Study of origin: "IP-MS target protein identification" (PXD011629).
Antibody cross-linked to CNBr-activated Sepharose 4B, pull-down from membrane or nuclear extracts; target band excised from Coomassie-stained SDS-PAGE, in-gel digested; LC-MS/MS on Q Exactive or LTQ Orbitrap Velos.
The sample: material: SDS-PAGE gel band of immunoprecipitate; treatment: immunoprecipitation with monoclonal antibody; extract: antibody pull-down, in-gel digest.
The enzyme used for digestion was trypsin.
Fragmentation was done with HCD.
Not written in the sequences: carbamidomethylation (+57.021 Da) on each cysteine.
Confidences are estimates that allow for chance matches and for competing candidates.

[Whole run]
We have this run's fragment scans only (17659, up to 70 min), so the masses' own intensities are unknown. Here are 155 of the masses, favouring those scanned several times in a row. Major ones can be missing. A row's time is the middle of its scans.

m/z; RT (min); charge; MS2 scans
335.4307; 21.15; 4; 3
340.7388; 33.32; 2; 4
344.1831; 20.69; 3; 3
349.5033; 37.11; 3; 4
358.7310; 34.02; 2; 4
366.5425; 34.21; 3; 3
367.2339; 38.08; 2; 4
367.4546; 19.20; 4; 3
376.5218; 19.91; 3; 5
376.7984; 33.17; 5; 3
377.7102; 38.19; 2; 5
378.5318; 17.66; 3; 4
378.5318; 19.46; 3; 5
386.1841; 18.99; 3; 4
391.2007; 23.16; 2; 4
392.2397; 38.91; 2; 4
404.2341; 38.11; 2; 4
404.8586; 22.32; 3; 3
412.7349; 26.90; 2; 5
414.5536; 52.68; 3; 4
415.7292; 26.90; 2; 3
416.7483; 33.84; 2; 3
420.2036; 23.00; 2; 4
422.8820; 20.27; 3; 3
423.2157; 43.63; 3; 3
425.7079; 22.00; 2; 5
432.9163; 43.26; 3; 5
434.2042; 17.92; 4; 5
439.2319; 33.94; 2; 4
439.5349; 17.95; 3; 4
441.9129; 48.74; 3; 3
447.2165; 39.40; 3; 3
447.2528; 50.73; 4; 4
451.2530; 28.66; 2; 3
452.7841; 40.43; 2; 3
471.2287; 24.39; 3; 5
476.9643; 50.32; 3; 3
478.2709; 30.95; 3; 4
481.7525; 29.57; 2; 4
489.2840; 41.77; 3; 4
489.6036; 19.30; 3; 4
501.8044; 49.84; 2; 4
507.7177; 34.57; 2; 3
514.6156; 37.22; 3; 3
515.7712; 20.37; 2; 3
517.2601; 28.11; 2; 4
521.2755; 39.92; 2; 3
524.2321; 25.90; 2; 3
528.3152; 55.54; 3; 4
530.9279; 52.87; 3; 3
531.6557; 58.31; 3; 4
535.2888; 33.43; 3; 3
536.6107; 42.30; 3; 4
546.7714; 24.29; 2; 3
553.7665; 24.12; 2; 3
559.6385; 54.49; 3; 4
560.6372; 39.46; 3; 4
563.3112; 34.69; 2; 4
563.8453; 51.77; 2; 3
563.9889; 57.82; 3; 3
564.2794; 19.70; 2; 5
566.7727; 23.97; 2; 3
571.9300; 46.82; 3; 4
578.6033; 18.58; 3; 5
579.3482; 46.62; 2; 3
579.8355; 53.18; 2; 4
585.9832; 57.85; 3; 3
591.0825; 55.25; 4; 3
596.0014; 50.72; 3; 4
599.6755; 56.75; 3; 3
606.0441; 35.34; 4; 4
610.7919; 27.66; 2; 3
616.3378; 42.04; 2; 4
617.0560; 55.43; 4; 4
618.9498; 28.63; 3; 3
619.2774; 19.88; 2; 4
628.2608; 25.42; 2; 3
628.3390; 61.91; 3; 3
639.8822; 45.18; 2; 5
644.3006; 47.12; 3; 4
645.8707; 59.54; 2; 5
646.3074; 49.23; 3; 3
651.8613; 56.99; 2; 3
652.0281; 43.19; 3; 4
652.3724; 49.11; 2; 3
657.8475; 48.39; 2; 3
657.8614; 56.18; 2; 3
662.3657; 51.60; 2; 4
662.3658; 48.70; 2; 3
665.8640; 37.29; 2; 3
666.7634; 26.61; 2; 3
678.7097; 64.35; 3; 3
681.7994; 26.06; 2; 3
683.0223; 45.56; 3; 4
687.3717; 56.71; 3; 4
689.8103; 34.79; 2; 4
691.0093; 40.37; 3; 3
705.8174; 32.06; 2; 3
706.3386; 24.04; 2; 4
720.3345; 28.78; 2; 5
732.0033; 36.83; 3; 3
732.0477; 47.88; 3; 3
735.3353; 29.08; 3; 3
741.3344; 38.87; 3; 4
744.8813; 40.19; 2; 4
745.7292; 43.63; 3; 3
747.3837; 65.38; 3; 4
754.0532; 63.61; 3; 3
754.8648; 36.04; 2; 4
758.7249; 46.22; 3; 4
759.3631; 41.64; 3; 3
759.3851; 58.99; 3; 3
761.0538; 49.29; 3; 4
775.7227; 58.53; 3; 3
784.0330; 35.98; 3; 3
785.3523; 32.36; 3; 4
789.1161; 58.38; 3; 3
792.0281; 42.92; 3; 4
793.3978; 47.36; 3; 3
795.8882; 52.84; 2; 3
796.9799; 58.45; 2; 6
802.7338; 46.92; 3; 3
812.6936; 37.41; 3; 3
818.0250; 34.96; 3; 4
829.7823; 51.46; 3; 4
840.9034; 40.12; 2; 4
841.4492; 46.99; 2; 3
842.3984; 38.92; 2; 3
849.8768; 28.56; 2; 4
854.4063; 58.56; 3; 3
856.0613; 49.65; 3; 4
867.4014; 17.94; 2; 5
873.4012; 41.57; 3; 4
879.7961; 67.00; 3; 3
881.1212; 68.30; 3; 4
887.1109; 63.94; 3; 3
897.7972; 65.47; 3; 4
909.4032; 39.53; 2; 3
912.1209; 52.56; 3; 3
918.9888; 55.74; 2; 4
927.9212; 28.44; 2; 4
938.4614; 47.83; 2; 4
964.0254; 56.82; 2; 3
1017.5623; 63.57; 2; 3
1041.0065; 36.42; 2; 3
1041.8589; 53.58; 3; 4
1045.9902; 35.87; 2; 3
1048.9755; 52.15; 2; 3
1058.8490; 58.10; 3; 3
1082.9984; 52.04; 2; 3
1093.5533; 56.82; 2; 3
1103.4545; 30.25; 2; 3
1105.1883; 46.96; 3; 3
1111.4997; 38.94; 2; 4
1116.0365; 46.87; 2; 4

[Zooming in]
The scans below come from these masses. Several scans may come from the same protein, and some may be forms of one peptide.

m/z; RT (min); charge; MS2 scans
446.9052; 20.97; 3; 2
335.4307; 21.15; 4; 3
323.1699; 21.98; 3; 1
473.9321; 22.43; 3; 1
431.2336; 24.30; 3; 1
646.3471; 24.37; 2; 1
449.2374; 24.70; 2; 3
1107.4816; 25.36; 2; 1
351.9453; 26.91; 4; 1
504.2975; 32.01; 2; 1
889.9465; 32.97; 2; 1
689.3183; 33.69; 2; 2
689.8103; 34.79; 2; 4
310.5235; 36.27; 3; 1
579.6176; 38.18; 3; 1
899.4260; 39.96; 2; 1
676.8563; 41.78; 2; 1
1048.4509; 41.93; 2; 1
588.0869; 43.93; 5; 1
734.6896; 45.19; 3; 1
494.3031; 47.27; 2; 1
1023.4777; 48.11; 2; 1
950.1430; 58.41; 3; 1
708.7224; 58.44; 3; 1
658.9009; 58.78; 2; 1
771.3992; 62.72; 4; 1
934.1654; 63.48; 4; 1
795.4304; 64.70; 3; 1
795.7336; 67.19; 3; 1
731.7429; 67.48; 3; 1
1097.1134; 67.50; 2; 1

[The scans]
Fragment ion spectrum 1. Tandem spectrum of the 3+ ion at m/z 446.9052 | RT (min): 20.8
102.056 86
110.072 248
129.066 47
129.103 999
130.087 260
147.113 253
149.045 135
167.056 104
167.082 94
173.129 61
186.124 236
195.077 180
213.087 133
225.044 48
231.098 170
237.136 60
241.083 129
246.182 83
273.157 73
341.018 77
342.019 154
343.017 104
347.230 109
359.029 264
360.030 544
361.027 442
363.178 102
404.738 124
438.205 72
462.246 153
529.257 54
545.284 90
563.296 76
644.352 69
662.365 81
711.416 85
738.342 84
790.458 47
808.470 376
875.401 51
Fragment matches: y1 +K (147.113) | y2 +V (246.182) | y3 +T (347.230) | y7 (711.416) | y8 +P (808.470) | y8^2 (404.738) | y1-H2O (129.103) | y1-NH3 (130.087) | y8-H2O (790.458) | b2-H2O (241.083) | b8-H2O (738.342) | b9-H2O (875.401) | b9-H2O^2 (438.205) | a1 (102.056) | a2 (231.098) | int(SGK) (273.157) | int(PGAH) (363.178) | int(PGAHV) (462.246) | int(PGAHVT) (563.296) | Imm-H (110.072)
Likeliest peptide: EESGKPGAHVTVK
Posterior probability: 90%

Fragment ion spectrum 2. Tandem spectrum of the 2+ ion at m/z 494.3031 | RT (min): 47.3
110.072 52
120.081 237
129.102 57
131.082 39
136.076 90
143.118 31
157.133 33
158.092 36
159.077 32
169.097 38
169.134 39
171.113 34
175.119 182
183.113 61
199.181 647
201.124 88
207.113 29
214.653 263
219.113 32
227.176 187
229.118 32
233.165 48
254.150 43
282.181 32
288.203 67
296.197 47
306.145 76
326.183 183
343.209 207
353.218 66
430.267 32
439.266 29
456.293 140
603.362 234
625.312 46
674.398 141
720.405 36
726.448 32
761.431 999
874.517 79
Fragment matches: y1 +R (175.119) | y3 +PA (343.209) | y4 +L (456.293) | y5 +F (603.362) | y6 +A (674.398) | y7 +S (761.431) | y8 +L (874.517) | b2 +LL (227.176) | y1-NH3 (158.092) | y3-NH3 (326.183) | y4-NH3 (439.266) | b3-H2O (296.197) | a2 (199.181) | int(SA-CO) (131.082) | int(SA) (159.077) | int(PA) (169.097) | int(LS-H2O) (183.113) | int(LS) (201.124) | int(AF) (219.113) | int(LPA) (282.181) | int(SAF) (306.145) | Imm-F (120.081)
Likeliest peptide: LLSAFLPAR
Posterior probability: 99%

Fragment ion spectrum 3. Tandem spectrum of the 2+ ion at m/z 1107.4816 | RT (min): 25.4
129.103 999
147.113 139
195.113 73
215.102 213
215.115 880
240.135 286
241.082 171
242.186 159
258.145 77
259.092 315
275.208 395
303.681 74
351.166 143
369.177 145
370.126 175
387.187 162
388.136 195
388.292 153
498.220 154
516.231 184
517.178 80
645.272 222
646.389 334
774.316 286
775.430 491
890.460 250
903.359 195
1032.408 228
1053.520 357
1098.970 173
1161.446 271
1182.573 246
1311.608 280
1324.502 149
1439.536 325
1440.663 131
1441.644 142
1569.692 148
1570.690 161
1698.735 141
Fragment matches: y1 +K (147.113) | y2 +K (275.208) | y3 +L (388.292) | y6 +GSN (646.389) | y7 +E (775.430) | y8 +D (890.460) | y9 +Y (1053.520) | y10 +E (1182.573) | y11 +E (1311.608) | y12 +E (1440.663) | y13 +E (1569.692) | y14 +E (1698.735) | b2 +KE (258.145) | b3 +E (387.187) | b4 +E (516.231) | b5 +E (645.272) | b6 +E (774.316) | b7 +E (903.359) | b8 +E (1032.408) | b9 +E (1161.446) | b10 +Y (1324.502) | b11 +D (1439.536) | y1-H2O (129.103) | b2-H2O (240.135) | b3-H2O (369.177) | b4-H2O (498.220) | parent-NH3^2 (1098.970) | int(EE-H2O) (241.082) | int(LK) (242.186) | int(EE) (259.092) | int(EEE-H2O) (370.126) | int(EEE) (388.136) | int(EEEE) (517.178) | y13 13C (1570.690)
Likeliest peptide: KEEEEEEEEYDEGSNLKK
Posterior probability: 99%

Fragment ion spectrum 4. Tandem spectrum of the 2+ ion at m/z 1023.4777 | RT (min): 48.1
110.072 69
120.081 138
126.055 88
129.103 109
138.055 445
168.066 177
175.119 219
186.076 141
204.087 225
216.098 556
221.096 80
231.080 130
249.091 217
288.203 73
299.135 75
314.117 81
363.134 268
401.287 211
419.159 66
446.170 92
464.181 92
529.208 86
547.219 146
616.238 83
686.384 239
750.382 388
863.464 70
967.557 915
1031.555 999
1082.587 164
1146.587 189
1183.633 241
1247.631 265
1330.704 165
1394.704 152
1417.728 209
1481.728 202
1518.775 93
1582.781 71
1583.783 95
Fragment matches: y1 +R (175.119) | y2 +L (288.203) | y3 +L (401.287) | y6 +SM[+15.9949]D (750.382) | y7 +I (863.464) | y9 +PA (1031.555) | y10 +D (1146.587) | y11 +T (1247.631) | y12 +F (1394.704) | y13 +S (1481.728) | y14 +T (1582.781) | b2 +SQ (216.098) | b3 +M[+15.9949] (363.134) | b4 +T (464.181) | y6-CH4SO (686.384) | y9-CH4SO (967.557) | y10-CH4SO (1082.587) | y11-CH4SO (1183.633) | y12-CH4SO (1330.704) | y13-CH4SO (1417.728) | y14-CH4SO (1518.775) | b3-CH4SO (299.135) | b4-H2O (446.170) | b5-H2O (547.219) | int(M[+15.9949]T-CO) (221.096) | int(M[+15.9949]T-H2O) (231.080) | int(M[+15.9949]T) (249.091) | Imm-F (120.081) | y14 13C (1583.783)
Likeliest peptide: SQM[+15.9949]TTSFTDPAISM[+15.9949]DLLR
Posterior probability: 99%

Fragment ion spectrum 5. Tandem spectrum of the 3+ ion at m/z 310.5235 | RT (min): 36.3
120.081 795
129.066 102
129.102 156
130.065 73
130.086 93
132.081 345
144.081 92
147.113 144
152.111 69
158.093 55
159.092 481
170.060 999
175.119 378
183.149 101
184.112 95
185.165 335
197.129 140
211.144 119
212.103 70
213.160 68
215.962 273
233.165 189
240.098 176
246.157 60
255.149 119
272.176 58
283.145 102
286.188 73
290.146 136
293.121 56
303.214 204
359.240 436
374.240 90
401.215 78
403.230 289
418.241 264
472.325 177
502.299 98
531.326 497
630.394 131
Fragment matches: y1 +K (147.113) | y2 +R (303.214) | y2^2 (152.111) | y3 +D (418.241) | y4 +I (531.326) | y5 +V (630.394) | y1-H2O (129.102) | y1-NH3 (130.086) | y2-NH3 (286.188) | y3-NH3 (401.215) | a2 (272.176) | Imm-W (159.092)
Likeliest peptide: WLVIDRK
Posterior probability: 99%

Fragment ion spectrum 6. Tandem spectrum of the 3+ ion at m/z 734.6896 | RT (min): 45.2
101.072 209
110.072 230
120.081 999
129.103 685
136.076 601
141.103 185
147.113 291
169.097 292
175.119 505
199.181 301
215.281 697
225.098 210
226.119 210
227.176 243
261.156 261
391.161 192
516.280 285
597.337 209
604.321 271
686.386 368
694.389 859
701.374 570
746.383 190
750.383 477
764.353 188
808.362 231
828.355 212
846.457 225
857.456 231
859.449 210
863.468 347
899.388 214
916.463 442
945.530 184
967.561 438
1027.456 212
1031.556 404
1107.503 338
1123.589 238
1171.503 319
Compared with scan 4, this peptide measures about 156.11 Da heavier. Shared peaks include scan 4's y1, y6, y7 and y9.
Fragment matches: y1 +R (175.119) | y6 (750.383) | y7 +I (863.468) | y9 +PA (1031.556) | y9^2 (516.280) | b7 (808.362) | b10 +FTD (1171.503) | y6-CH4SO (686.386) | y9-CH4SO (967.561) | b10-CH4SO (1107.503) | Imm-Q (101.072) | Imm-F (120.081)
Likeliest peptide: RSQM[+15.9949]TTSFTDPAISM[+15.9949]DLLR
Posterior probability: 90%

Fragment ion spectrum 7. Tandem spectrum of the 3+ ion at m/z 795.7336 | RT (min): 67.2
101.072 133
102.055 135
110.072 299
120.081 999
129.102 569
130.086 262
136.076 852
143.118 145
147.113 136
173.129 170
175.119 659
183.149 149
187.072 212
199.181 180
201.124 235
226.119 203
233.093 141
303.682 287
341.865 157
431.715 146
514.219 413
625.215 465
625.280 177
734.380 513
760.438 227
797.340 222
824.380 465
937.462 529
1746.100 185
Fragment matches: no assignments
Likeliest peptide: unknown

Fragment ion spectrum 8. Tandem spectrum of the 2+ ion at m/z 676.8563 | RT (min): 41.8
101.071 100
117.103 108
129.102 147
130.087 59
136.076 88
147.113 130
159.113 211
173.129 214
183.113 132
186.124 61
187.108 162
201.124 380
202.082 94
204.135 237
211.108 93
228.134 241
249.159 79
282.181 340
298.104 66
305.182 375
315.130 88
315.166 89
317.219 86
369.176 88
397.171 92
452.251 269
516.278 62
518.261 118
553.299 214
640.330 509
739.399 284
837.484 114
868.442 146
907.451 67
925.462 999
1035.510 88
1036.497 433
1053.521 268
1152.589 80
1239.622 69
Fragment matches: y1 +K (147.113) | y2 +G (204.135) | y3 +T (305.182) | y4 +F (452.251) | y5 +T (553.299) | y6 +S (640.330) | y7 +V (739.399) | y8 +E (868.442) | y9 +G (925.462) | y10 +Q (1053.521) | y11 +V (1152.589) | y12 +S (1239.622) | b2 +LS (201.124) | y1-H2O (129.102) | y1-NH3 (130.087) | y2-H2O (186.124) | y2-NH3 (187.108) | y9-H2O (907.451) | y10-H2O (1035.510) | y10-NH3 (1036.497) | y10-H2O^2 (518.261) | b2-H2O (183.113) | b3-H2O (282.181) | a2 (173.129) | int(VQ) (228.134) | int(QGE) (315.130) | int(SVQ) (315.166) | Imm-Q (101.071)
Likeliest peptide: LSVQGEVSTFTGK
Posterior probability: 99%

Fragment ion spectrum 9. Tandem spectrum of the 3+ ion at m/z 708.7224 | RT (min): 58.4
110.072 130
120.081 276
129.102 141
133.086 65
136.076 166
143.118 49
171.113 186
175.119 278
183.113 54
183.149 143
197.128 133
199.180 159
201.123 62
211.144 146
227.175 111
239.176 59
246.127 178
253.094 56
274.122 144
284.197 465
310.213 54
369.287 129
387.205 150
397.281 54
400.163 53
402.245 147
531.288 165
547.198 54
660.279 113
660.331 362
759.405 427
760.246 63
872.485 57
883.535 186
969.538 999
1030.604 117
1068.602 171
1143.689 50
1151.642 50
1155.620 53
Fragment matches: y1 +R (175.119) | y3 +IN (402.245) | y4 +E (531.288) | y5 +E (660.331) | y6 +V (759.405) | y7 +L (872.485) | y8 +P (969.538) | y9 +V (1068.602) | b2 +LG (171.113) | b3 +L (284.197) | b4 +I (397.281) | b10 (1155.620) | y10-CH4SO (1151.642) | a2 (143.118) | a4 (369.287) | int(PL-CO) (183.149) | int(VP) (197.128) | int(LI-CO) (199.180) | int(PL) (211.144) | int(LI) (227.175) | int(DH) (253.094) | int(VPL) (310.213) | int(FDH) (400.163) | int(FDHM[+15.9949]) (547.198) | Imm-H (110.072) | Imm-F (120.081)
Likeliest peptide: LGLILFDHM[+15.9949]VPLVEEINR
Posterior probability: 99%

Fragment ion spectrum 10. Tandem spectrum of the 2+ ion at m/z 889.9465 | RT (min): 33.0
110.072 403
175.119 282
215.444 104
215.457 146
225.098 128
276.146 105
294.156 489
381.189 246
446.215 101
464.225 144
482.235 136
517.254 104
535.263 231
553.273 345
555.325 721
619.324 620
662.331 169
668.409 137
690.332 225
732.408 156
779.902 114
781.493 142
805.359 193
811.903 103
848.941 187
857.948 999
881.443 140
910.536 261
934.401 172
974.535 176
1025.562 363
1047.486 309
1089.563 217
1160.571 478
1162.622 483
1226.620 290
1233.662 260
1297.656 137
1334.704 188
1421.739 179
Fragment matches: y1 +R (175.119) | y5 (619.324) | y6 +I (732.408) | y8 +EI (974.535) | y9 +D (1089.563) | y10 +H (1226.620) | y11 +A (1297.656) | y14^2 +HST (811.903) | b3 +VGH (294.156) | b4 +S (381.189) | b5 +T (482.235) | b6 +A (553.273) | b7 +H (690.332) | b8 +D (805.359) | b9 +E (934.401) | b10 +I (1047.486) | b11 +I (1160.571) | y5-CH4SO (555.325) | y6-CH4SO (668.409) | y7-CH4SO (781.493) | y8-CH4SO (910.536) | y9-CH4SO (1025.562) | y10-CH4SO (1162.622) | y11-CH4SO (1233.662) | y12-CH4SO (1334.704) | y13-CH4SO (1421.739) | y14-CH4SO^2 (779.902) | b3-H2O (276.146) | b5-H2O (464.225) | b6-H2O (535.263) | parent-CH4SO^2 (857.948) | int(HS) (225.098) | Imm-H (110.072)
Likeliest peptide: VGHSTAHDEIIPM[+15.9949]SIR
Posterior probability: 99%

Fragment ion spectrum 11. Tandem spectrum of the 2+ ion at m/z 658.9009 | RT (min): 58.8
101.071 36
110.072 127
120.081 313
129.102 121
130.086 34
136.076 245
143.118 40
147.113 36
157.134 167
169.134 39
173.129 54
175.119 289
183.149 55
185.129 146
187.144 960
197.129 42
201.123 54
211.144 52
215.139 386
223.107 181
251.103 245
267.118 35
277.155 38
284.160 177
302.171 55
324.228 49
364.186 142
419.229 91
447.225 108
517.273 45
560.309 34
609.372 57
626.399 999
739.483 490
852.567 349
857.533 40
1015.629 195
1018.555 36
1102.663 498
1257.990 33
Fragment matches: y1 +R (175.119) | y5 (626.399) | y6 +L (739.483) | y7 +L (852.567) | y8 +Y (1015.629) | y9 +S (1102.663) | b2 +TL (215.139) | b3 +S (302.171) | y5-NH3 (609.372) | b2-H2O (197.129) | b3-H2O (284.160) | b4-H2O (447.225) | b5-H2O (560.309) | a2 (187.144) | int(LS-CO) (173.129) | int(LP-CO) (183.149) | int(LS) (201.123) | int(LP) (211.144) | int(SY-CO) (223.107) | int(SY) (251.103) | int(YL) (277.155) | int(LLP) (324.228) | int(LSY) (364.186) | Imm-Q (101.071) | Imm-Y (136.076)
Likeliest peptide: TLSYLLPLLQR
Posterior probability: 99%

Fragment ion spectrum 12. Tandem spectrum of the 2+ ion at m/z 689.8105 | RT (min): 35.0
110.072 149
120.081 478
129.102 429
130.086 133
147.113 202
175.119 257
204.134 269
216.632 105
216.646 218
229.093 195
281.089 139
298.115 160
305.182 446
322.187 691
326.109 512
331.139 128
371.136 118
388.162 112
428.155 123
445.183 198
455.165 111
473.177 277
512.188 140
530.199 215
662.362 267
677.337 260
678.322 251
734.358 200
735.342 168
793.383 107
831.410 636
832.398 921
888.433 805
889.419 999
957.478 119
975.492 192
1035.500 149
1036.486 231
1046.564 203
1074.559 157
Fragment matches: y1 +R (175.119) | y2 +F (322.187) | y6 (678.322) | y7 +G (735.342) | y8 +P (832.398) | y9 +G (889.419) | y10 +F (1036.486) | b4 (229.093) | b5-NH3 (326.109) | b6-NH3 (473.177) | b7-NH3 (530.199) | Imm-F (120.081)
Likeliest peptide: GGGGNFGPGPGSN[+0.9840]FR
Posterior probability: 35%

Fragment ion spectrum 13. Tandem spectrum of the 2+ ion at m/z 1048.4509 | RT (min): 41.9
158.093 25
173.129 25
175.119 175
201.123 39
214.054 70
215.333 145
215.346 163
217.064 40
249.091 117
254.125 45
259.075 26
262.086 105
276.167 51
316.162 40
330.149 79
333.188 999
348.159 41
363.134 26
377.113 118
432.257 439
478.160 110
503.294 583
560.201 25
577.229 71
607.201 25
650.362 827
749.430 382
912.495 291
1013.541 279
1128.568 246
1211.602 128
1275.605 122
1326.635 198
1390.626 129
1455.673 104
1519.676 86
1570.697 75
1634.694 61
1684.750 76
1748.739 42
Fragment matches: y1 +R (175.119) | y2 +T (276.167) | y3 +G (333.188) | y4 +V (432.257) | y5 +A (503.294) | y6 +F (650.362) | y7 +V (749.430) | y8 +Y (912.495) | y9 +T (1013.541) | y10 +D (1128.568) | y11 +M[+15.9949] (1275.605) | y12 +D (1390.626) | y13 +E (1519.676) | y14 +D (1634.694) | y15 +N (1748.739) | b2 +VT (201.123) | b3 +M[+15.9949] (348.159) | b5 +ND (577.229) | y1-NH3 (158.093) | y3-NH3 (316.162) | y11-CH4SO (1211.602) | y12-CH4SO (1326.635) | y13-CH4SO (1455.673) | y14-CH4SO (1570.697) | y15-CH4SO (1684.750) | b3-H2O (330.149) | b5-NH3 (560.201) | a2 (173.129) | int(TM[+15.9949]) (249.091) | int(M[+15.9949]N) (262.086) | int(TM[+15.9949]N) (363.134) | int(M[+15.9949]ND) (377.113) | int(TM[+15.9949]ND) (478.160)
Likeliest peptide: VTM[+15.9949]NDEDM[+15.9949]DTYVFAVGTR
Posterior probability: 99%

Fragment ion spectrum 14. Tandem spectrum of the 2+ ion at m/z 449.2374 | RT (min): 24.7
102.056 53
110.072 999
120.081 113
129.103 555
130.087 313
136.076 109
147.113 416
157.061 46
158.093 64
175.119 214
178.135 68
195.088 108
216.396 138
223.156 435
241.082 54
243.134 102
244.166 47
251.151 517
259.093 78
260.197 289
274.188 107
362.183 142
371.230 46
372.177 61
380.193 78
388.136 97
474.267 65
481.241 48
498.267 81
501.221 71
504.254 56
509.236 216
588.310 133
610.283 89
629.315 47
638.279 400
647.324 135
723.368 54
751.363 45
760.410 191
Fragment matches: y1 +K (147.113) | y2 +L (260.197) | y5 +EEE (647.324) | y6 +L (760.410) | b2 +HL (251.151) | b3 +E (380.193) | b4 +E (509.236) | b5 +E (638.279) | b6 +L (751.363) | y1-H2O (129.103) | y1-NH3 (130.087) | y3-H2O (371.230) | y5-H2O (629.315) | b3-H2O (362.183) | a2 (223.156) | a4 (481.241) | a5 (610.283) | a6 (723.368) | int(EE-H2O) (241.082) | int(LE) (243.134) | int(EE) (259.093) | int(LEE) (372.177) | int(EEE) (388.136) | int(LEEE) (501.221) | Imm-E (102.056) | Imm-H (110.072)
Likeliest peptide: HLEEELK
Posterior probability: 85%

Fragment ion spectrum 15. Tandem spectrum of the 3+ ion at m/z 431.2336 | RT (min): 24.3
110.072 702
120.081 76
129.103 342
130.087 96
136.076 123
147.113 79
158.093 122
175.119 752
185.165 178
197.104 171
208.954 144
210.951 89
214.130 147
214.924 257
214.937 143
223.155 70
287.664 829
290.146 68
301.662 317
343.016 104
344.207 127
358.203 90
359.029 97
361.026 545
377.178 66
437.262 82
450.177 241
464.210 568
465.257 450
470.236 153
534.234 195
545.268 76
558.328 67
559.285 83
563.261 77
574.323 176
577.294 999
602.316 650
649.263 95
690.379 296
Fragment matches: y1 +R (175.119) | y2 +D (290.146) | y3 +S (377.178) | y4 +S (464.210) | y5 +L (577.294) | y6 +I (690.379) | b2 +GR (214.130) | b5 +PPG (465.257) | b6 +H (602.316) | b6^2 (301.662) | b7^2 +I (358.203) | y1-NH3 (158.093) | b2-NH3 (197.104) | a5 (437.262) | a6 (574.323) | Imm-H (110.072)
Likeliest peptide: GRPPGHILSSDR
Posterior probability: 99%

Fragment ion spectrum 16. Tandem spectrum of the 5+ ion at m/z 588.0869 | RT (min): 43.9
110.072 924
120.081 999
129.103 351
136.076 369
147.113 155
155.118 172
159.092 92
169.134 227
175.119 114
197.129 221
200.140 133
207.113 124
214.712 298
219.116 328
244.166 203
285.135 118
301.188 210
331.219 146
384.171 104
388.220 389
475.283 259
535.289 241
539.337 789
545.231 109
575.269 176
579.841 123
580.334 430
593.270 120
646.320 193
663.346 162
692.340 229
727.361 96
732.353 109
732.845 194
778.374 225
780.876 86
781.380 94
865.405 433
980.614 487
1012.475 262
Fragment matches: y1 +K (147.113) | y2 +P (244.166) | y3 +G (301.188) | y4 +S (388.220) | y5 +F (535.289) | y6 +Q (663.346) | y7 +D (778.374) | y8 +S (865.405) | y9 +F (1012.475) | y10^2 +H (575.269) | y13^2 +ESV (732.845) | b3 +M[+15.9949]VH (384.171) | y1-H2O (129.103) | y6-NH3 (646.320) | y14-NH3^2 (780.876) | b6-H2O (727.361) | a2 (219.116) | int(HF) (285.135) | Imm-H (110.072) | Imm-F (120.081) | Imm-Y (136.076) | y14-NH3^2 13C (781.380)
Likeliest peptide: M[+15.9949]VHFLTHYADKIESVHFSDQFSGPK
Posterior probability: 99%

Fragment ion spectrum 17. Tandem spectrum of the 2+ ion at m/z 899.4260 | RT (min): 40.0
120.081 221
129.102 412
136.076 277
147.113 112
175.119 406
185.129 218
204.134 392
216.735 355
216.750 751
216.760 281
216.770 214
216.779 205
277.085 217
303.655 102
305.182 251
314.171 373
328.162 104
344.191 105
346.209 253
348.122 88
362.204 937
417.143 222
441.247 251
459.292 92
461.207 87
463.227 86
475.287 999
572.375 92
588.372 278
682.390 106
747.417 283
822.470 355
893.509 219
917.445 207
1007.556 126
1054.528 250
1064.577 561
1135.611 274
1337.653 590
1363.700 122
Fragment matches: y1 +K (147.113) | y2 +G (204.134) | y3 +T (305.182) | y4 +G (362.204) | y5 +L (475.287) | y6 +I (588.372) | y8 +SF (822.470) | y9 +A (893.509) | y10 +N (1007.556) | y11 +G (1064.577) | y12 +A (1135.611) | y14 +NN (1363.700) | y1-H2O (129.102) | y4-H2O (344.191) | b4-H2O (417.143) | Imm-F (120.081)
Likeliest peptide: ESAM[+15.9949]NNAGNASFILGTGK
Posterior probability: 99%

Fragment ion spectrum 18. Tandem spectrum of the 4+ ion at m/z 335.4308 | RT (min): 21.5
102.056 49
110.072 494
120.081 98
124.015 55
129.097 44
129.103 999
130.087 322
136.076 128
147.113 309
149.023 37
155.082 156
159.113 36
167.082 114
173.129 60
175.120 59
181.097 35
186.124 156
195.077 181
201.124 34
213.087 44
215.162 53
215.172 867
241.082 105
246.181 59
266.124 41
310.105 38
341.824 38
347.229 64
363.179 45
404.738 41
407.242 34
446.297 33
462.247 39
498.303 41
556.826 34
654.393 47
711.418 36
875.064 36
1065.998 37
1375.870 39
Same neutral mass as scan 1, at another charge. Recurring here: scan 1's y1, y2, y3, y7 and y8^2.
Fragment matches: y1 +K (147.113) | y2 +V (246.181) | y3 +T (347.229) | y4 +V (446.297) | y6 +AH (654.393) | y7 +G (711.418) | y8^2 +P (404.738) | b5^2 (266.124) | y1-H2O (129.103) | y1-NH3 (130.087) | b2-H2O (241.082) | a1 (102.056) | int(PGAH) (363.179) | int(PGAHV) (462.247) | Imm-H (110.072)
Likeliest peptide: EESGKPGAHVTVK
Posterior probability: 99%

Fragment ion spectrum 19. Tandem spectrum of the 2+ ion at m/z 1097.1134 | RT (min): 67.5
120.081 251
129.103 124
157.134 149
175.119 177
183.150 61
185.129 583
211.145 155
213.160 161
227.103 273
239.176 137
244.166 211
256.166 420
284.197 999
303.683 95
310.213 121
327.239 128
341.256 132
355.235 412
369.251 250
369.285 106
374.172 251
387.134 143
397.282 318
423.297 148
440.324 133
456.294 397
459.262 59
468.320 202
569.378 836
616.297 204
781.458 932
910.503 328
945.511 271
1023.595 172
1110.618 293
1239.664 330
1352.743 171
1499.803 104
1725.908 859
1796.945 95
Fragment matches: y1 +R (175.119) | y4 +PAL (456.294) | y5 +L (569.378) | y7 +PD (781.458) | y8 +E (910.503) | y9 +L (1023.595) | y10 +S (1110.618) | y11 +E (1239.664) | y12 +L (1352.743) | y13 +F (1499.803) | y15 +PE (1725.908) | y16 +A (1796.945) | b2 +AL (185.129) | b3 +V (284.197) | b4 +L (397.282) | b5 +A (468.320) | a2 (157.134) | a4 (369.285) | a5 (440.324) | int(LP-CO) (183.150) | int(LP) (211.145) | int(LV) (213.160) | int(PE) (227.103) | int(PEF) (374.172) | int(PEFLE) (616.297) | Imm-F (120.081)
Likeliest peptide: ALVLAPEFLESLEPDLPALR
Posterior probability: 99%

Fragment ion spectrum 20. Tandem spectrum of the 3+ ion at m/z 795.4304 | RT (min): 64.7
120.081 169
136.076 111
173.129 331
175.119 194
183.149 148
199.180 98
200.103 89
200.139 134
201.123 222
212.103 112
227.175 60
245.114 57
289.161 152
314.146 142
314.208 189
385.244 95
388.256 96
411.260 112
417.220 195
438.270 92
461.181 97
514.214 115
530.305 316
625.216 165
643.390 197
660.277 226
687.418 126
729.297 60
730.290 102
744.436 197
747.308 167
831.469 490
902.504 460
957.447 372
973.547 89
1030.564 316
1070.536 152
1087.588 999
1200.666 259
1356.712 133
Fragment matches: no assignments
Likeliest peptide: unidentified
Part of the spectrum fits: NAQM[+15.9949]AQSPILLLGGAASTLLQNR (3+, m/z 795.10): y1 (175.119) | y2 (289.161) | b3 (314.146) | y3 (417.220) | b4 (461.181) | y4 (530.305) | y5 (643.390) | b6 (660.277) | y6 (744.436) | b7 (747.308) | y7 (831.469) | y8 (902.504) | b9 (957.447) | y9 (973.547) | y10 (1030.564) | b10 (1070.536) | y11 (1087.588) | y12 (1200.666)

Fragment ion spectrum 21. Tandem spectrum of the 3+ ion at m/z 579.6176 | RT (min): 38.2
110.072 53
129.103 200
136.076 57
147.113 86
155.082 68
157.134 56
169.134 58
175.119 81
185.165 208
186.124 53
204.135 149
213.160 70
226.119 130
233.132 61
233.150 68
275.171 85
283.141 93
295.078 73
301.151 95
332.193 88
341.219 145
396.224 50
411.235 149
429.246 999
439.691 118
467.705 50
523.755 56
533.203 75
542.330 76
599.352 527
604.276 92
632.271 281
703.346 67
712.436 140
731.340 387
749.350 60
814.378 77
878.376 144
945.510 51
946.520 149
Fragment matches: y1 +K (147.113) | y2 +G (204.135) | y3 +A (275.171) | y4 +G (332.193) | y5 +P (429.246) | y6 +L (542.330) | y7 +G (599.352) | y8 +I (712.436) | b4 (533.203) | b5 +V (632.271) | b6 +V (731.340) | b7 +M[+15.9949] (878.376) | b7^2 (439.691) | y1-H2O (129.103) | y2-H2O (186.124) | b2-H2O (226.119) | b7-CH4SO (814.378) | a5 (604.276) | a6 (703.346) | int(PG) (155.082) | int(PGAG) (283.141) | int(M[+15.9949]M[+15.9949]) (295.078)
Likeliest peptide: KDCEVVM[+15.9949]M[+15.9949]IGLPGAGK
Posterior probability: 99%

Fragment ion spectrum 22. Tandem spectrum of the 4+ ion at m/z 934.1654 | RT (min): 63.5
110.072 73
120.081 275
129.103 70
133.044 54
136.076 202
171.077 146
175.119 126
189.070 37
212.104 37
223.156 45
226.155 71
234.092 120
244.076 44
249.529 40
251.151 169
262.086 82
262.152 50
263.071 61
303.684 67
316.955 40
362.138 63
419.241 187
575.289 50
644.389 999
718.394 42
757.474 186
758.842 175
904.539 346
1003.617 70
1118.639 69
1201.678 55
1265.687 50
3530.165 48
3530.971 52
Fragment matches: y1 +R (175.119) | y3 +PF (419.241) | y5 +PK (644.389) | y6 +I (757.474) | y7 +F (904.539) | y8 +V (1003.617) | y9 +D (1118.639) | b2 +CT (262.086) | y10-CH4SO (1201.678) | b2-H2O (244.076) | a1 (133.044) | a2 (234.092) | int(PK) (226.155) | int(DM[+15.9949]) (263.071) | int(DVM[+15.9949]) (362.138) | Imm-F (120.081) | Imm-Y (136.076)
Likeliest peptide: CTEDM[+15.9949]TEDELREFFSQYGDVM[+15.9949]DVFIPKPFR
Posterior probability: 90%

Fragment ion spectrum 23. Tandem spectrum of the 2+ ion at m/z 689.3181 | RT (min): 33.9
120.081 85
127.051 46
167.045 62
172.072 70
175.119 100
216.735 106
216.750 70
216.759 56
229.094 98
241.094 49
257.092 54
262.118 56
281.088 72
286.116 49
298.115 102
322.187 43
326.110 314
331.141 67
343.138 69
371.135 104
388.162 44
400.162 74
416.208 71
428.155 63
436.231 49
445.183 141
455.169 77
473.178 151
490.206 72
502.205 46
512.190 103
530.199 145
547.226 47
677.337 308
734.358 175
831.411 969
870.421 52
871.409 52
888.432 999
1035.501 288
Fragment matches: y1 +R (175.119) | y2 +F (322.187) | y3 +N (436.231) | y6 +PGS (677.337) | y7 +G (734.358) | y8 +P (831.411) | y8^2 (416.208) | y9 +G (888.432) | y10 +F (1035.501) | b3 +GGG (172.072) | b4 +G (229.094) | b5 +N (343.138) | b6 +F (490.206) | b7 +G (547.226) | y9-H2O (870.421) | y9-NH3 (871.409) | b5-NH3 (326.110) | b6-NH3 (473.178) | b7-NH3 (530.199) | int(NF) (262.118) | int(GGGN) (286.116) | Imm-F (120.081)
Likeliest peptide: GGGGNFGPGPGSNFR
Posterior probability: 99%

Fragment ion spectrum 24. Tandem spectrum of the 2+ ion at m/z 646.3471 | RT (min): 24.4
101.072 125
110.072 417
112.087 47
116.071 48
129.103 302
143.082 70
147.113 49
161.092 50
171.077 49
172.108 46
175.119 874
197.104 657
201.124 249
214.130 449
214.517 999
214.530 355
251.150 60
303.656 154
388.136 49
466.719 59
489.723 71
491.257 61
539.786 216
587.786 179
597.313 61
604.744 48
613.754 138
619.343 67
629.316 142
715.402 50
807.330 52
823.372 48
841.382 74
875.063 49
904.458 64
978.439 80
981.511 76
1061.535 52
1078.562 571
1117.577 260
Fragment matches: y1 +R (175.119) | y9 (981.511) | y9^2 (491.257) | y10 +P (1078.562) | y10^2 (539.786) | b2 +GR (214.130) | b7 (715.402) | b11 (1117.577) | y10-NH3 (1061.535) | b2-NH3 (197.104) | int(LS) (201.124) | int(HI) (251.150) | Imm-H (110.072) | Imm-R-NH3 (112.087)
Likeliest peptide: GRPPGHILSSDR
Posterior probability: 90%

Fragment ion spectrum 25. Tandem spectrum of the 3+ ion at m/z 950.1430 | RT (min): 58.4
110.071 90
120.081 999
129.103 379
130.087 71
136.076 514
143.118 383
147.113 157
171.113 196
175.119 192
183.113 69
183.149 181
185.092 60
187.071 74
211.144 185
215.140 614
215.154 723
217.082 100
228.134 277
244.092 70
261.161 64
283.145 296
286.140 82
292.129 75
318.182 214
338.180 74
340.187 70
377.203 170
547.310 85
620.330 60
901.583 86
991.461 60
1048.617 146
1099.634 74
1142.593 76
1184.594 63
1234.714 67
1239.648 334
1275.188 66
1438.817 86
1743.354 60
Fragment matches: y1 +R (175.119) | y9 (1142.593) | y10 +P (1239.648) | y10^2 (620.330) | b2 +GL (171.113) | b3 +D (286.140) | a2 (143.118) | Imm-H (110.071) | Imm-F (120.081) | Imm-Y (136.076)
Likeliest peptide: GLDSTGVELVVNYDFPPTLQDYIHR
Posterior probability: 90%

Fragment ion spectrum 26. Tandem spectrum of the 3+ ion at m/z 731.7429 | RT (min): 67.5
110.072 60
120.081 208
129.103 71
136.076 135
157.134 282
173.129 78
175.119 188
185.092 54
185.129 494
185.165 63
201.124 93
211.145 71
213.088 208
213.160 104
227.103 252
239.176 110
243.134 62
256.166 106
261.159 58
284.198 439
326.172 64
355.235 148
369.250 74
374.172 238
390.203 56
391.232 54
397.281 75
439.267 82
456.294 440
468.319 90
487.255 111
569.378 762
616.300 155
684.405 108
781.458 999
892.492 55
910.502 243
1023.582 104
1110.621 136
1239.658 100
Same neutral mass as scan 19, in a different charge state and at about the same time. Shared peaks include scan 19's y1, y4, y5, y7, y8, y9, y10 and y11.
Fragment matches: y1 +R (175.119) | y4 +PAL (456.294) | y5 +L (569.378) | y6 +D (684.405) | y7 +P (781.458) | y7^2 (391.232) | y8 +E (910.502) | y9 +L (1023.582) | y10 +S (1110.621) | y11 +E (1239.658) | b2 +AL (185.129) | b3 +V (284.198) | b4 +L (397.281) | b5 +A (468.319) | y4-NH3 (439.267) | y8-H2O (892.492) | a2 (157.134) | int(SL-CO) (173.129) | int(PD-CO) (185.092) | int(LV-CO) (185.165) | int(SL) (201.124) | int(LP) (211.145) | int(PD) (213.088) | int(LV) (213.160) | int(PE) (227.103) | int(LE) (243.134) | int(FL) (261.159) | int(PDL) (326.172) | int(PEF) (374.172) | int(EFL) (390.203) | int(PEFL) (487.255) | int(PEFLE) (616.300) | Imm-F (120.081)
Likeliest peptide: ALVLAPEFLESLEPDLPALR
Posterior probability: 99%

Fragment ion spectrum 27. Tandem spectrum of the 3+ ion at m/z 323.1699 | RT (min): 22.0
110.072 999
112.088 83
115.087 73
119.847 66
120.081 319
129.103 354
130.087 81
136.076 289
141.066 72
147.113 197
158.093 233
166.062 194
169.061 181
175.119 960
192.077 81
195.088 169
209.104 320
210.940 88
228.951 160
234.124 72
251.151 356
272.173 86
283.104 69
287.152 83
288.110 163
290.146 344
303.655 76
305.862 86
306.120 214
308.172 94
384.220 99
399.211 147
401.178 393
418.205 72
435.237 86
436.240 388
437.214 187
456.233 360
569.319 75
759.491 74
Fragment matches: y1 +R (175.119) | y2 +D (290.146) | y3 +Q (418.205) | b2 +LH (251.151) | b3 +G (308.172) | b4 +E (437.214) | y1-NH3 (158.093) | y3-NH3 (401.178) | int(HG) (195.088) | Imm-H (110.072) | Imm-R-NH3 (112.088)
Likeliest peptide: LHGELQDR
Posterior probability: 95%

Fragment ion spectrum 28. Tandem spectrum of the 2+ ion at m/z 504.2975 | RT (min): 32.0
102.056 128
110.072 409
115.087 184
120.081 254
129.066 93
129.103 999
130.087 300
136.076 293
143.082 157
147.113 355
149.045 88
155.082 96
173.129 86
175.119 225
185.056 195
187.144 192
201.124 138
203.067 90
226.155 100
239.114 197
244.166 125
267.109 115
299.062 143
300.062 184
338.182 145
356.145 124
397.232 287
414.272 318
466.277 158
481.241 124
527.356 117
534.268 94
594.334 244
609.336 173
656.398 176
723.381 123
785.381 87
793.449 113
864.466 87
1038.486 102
Fragment matches: y1 +K (147.113) | y4 +PGI (414.272) | y5 +L (527.356) | y6 +E (656.398) | y7^2 +H (397.232) | b4 (481.241) | y1-H2O (129.103) | y1-NH3 (130.087) | a2 (187.144) | Imm-E (102.056) | Imm-H (110.072)
Likeliest peptide: LTHELPGIK
Posterior probability: 99%

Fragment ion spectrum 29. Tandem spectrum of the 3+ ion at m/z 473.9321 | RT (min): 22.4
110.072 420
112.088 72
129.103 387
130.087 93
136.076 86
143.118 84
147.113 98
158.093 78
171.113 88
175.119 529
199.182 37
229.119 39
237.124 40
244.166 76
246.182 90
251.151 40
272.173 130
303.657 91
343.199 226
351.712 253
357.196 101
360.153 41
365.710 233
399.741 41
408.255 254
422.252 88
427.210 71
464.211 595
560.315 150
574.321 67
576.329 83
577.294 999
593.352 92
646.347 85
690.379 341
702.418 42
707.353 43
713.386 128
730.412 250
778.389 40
Relative to scan 15, this peptide measures about 128.10 Da heavier. Recurring here: scan 15's y1, y4, y5 and y6. Shifted by that mass, divided by the ion's charge: that scan's b5 to 593.352 (b6 here), b6 to 730.412 (b7 here), b6^2 to 365.710 (b7^2 here), b7^2 to 422.252 (b8^2 here).
Fragment matches: y1 +R (175.119) | y4 +SSD (464.211) | y5 +L (577.294) | y6 +I (690.379) | y12^2 (646.347) | b6 (593.352) | b7 +H (730.412) | b7^2 (365.710) | b8^2 +I (422.252) | y1-NH3 (158.093) | y3-NH3 (360.153) | b6-NH3 (576.329) | b7-NH3 (713.386) | b7-NH3^2 (357.196) | a7 (702.418) | int(HI) (251.151) | Imm-H (110.072) | Imm-R-NH3 (112.088)
Likeliest peptide: KGRPPGHILSSDR
Posterior probability: 99%

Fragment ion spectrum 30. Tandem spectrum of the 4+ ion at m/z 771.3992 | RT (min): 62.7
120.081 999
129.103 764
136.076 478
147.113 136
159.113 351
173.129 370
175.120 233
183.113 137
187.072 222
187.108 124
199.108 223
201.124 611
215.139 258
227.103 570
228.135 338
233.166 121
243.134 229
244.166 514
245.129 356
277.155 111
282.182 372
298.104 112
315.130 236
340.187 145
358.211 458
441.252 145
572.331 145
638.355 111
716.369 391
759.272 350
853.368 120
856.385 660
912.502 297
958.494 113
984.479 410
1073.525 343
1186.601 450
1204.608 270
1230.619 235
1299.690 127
Fragment matches: y1 +K (147.113) | y2 +P (244.166) | y3 +N (358.211) | y7 (856.385) | y8 +K (984.479) | y10 +FV (1230.619) | b2 +LS (201.124) | y1-H2O (129.103) | y16-H2O^2 (958.494) | b2-H2O (183.113) | b3-H2O (282.182) | a2 (173.129) | int(SV-CO) (159.113) | int(GE) (187.072) | int(SV) (187.108) | int(IE-CO) (215.139) | int(VQ) (228.135) | int(IE) (243.134) | int(LY) (277.155) | int(QGE) (315.130) | Imm-F (120.081) | Imm-Y (136.076)
Likeliest peptide: LSVQGEVSTFTGKLYIEFVKGYYDNPK
Posterior probability: 90%

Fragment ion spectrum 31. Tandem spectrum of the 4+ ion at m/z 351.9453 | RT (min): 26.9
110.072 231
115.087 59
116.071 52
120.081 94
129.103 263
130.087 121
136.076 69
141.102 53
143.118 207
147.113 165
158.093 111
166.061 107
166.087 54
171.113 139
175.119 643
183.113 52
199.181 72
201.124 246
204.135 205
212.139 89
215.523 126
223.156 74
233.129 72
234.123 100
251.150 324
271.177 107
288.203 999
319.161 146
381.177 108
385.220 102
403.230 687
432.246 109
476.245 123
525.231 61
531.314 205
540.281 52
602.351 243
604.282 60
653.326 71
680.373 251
Fragment matches: y1 +R (175.119) | y2 +L (288.203) | y3 +D (403.230) | b2 +LH (251.150) | y1-NH3 (158.093) | y2-NH3 (271.177) | y3-H2O (385.220) | a2 (223.156) | int(PPAD) (381.177) | int(PPADSG) (525.231) | Imm-H (110.072)
Likeliest peptide: LHKPPADSGVDLR
Posterior probability: 90%

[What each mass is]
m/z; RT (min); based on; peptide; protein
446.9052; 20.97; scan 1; EESGKPGAHVTVK; HNRNPA2B1
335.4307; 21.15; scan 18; EESGKPGAHVTVK; HNRNPA2B1
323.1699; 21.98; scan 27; LHGELQDR; DDX21
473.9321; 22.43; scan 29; KGRPPGHILSSDR; DNTTIP1
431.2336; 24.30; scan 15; GRPPGHILSSDR; DNTTIP1
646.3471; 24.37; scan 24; GRPPGHILSSDR; DNTTIP1
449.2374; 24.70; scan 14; HLEEELK; FCGR1A (or a close relative)
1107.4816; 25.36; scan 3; KEEEEEEEEYDEGSNLKK; MLEC
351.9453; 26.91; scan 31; LHKPPADSGVDLR; SLC16A3
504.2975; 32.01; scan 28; LTHELPGIK; DNTTIP1
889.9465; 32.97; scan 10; VGHSTAHDEIIPM[+15.9949]SIR; MLEC
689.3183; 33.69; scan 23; GGGGNFGPGPGSNFR; HNRNPA2B1
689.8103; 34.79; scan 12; GGGGNFGPGPGSN[+0.9840]FR (only a guess); HNRNPA2B1, if the peptide is right
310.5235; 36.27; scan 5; WLVIDRK; FADS2 (or a close relative)
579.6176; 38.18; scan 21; KDCEVVM[+15.9949]M[+15.9949]IGLPGAGK; HNRNPU
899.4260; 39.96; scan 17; ESAM[+15.9949]NNAGNASFILGTGK; CDCA2
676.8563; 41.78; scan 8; LSVQGEVSTFTGK; MLEC
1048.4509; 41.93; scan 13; VTM[+15.9949]NDEDM[+15.9949]DTYVFAVGTR; CCDC47
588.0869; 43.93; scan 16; M[+15.9949]VHFLTHYADKIESVHFSDQFSGPK; CCDC47
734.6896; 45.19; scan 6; RSQM[+15.9949]TTSFTDPAISM[+15.9949]DLLR; DNTTIP1
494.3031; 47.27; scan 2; LLSAFLPAR; AGPAT5
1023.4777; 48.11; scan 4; SQM[+15.9949]TTSFTDPAISM[+15.9949]DLLR; DNTTIP1
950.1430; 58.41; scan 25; GLDSTGVELVVNYDFPPTLQDYIHR; DDX28
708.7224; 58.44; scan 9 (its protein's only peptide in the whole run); LGLILFDHM[+15.9949]VPLVEEINR; INTS15 (rests on one peptide)
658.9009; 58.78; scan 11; TLSYLLPLLQR; DDX28
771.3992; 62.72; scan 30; LSVQGEVSTFTGKLYIEFVKGYYDNPK; MLEC
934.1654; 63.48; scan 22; CTEDM[+15.9949]TEDELREFFSQYGDVM[+15.9949]DVFIPKPFR; TARDBP
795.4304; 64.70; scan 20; unlabelled; -
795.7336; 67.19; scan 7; unlabelled; -
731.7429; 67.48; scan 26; ALVLAPEFLESLEPDLPALR; SLC27A3
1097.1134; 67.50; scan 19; ALVLAPEFLESLEPDLPALR; SLC27A3

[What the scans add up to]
- Scans 1, 18 and 23: 2 peptides of Heterogeneous nuclear ribonucleoproteins A2/B1 (HNRNPA2B1, P22626, Homo sapiens). These scans cover residues 100-112 and 214-228 of its 353 residues. Scan 12 may belong here too.
- Scans 3, 8, 10 and 30: 4 peptides of Malectin (MLEC, Q14165, Homo sapiens). These scans cover residues 159-174, 178-204 and 230-247 of its 292 residues.
- Scans 4, 6, 15, 24, 28 and 29: 5 peptides of Deoxynucleotidyltransferase terminal-interacting protein 1 (DNTTIP1, Q9H147, Homo sapiens). These scans cover residues 53-71, 139-147 and 168-180 of its 329 residues.
- Scans 11 and 25: 2 peptides of Probable ATP-dependent RNA helicase DDX28 (DDX28, Q9NUL7, Homo sapiens). These scans cover residues 179-189 and 460-484 of its 540 residues.
- Scans 13 and 16: 2 peptides of PAT complex subunit CCDC47 (CCDC47, Q96A33, Homo sapiens). These scans cover residues 249-266 and 317-341 of its 483 residues.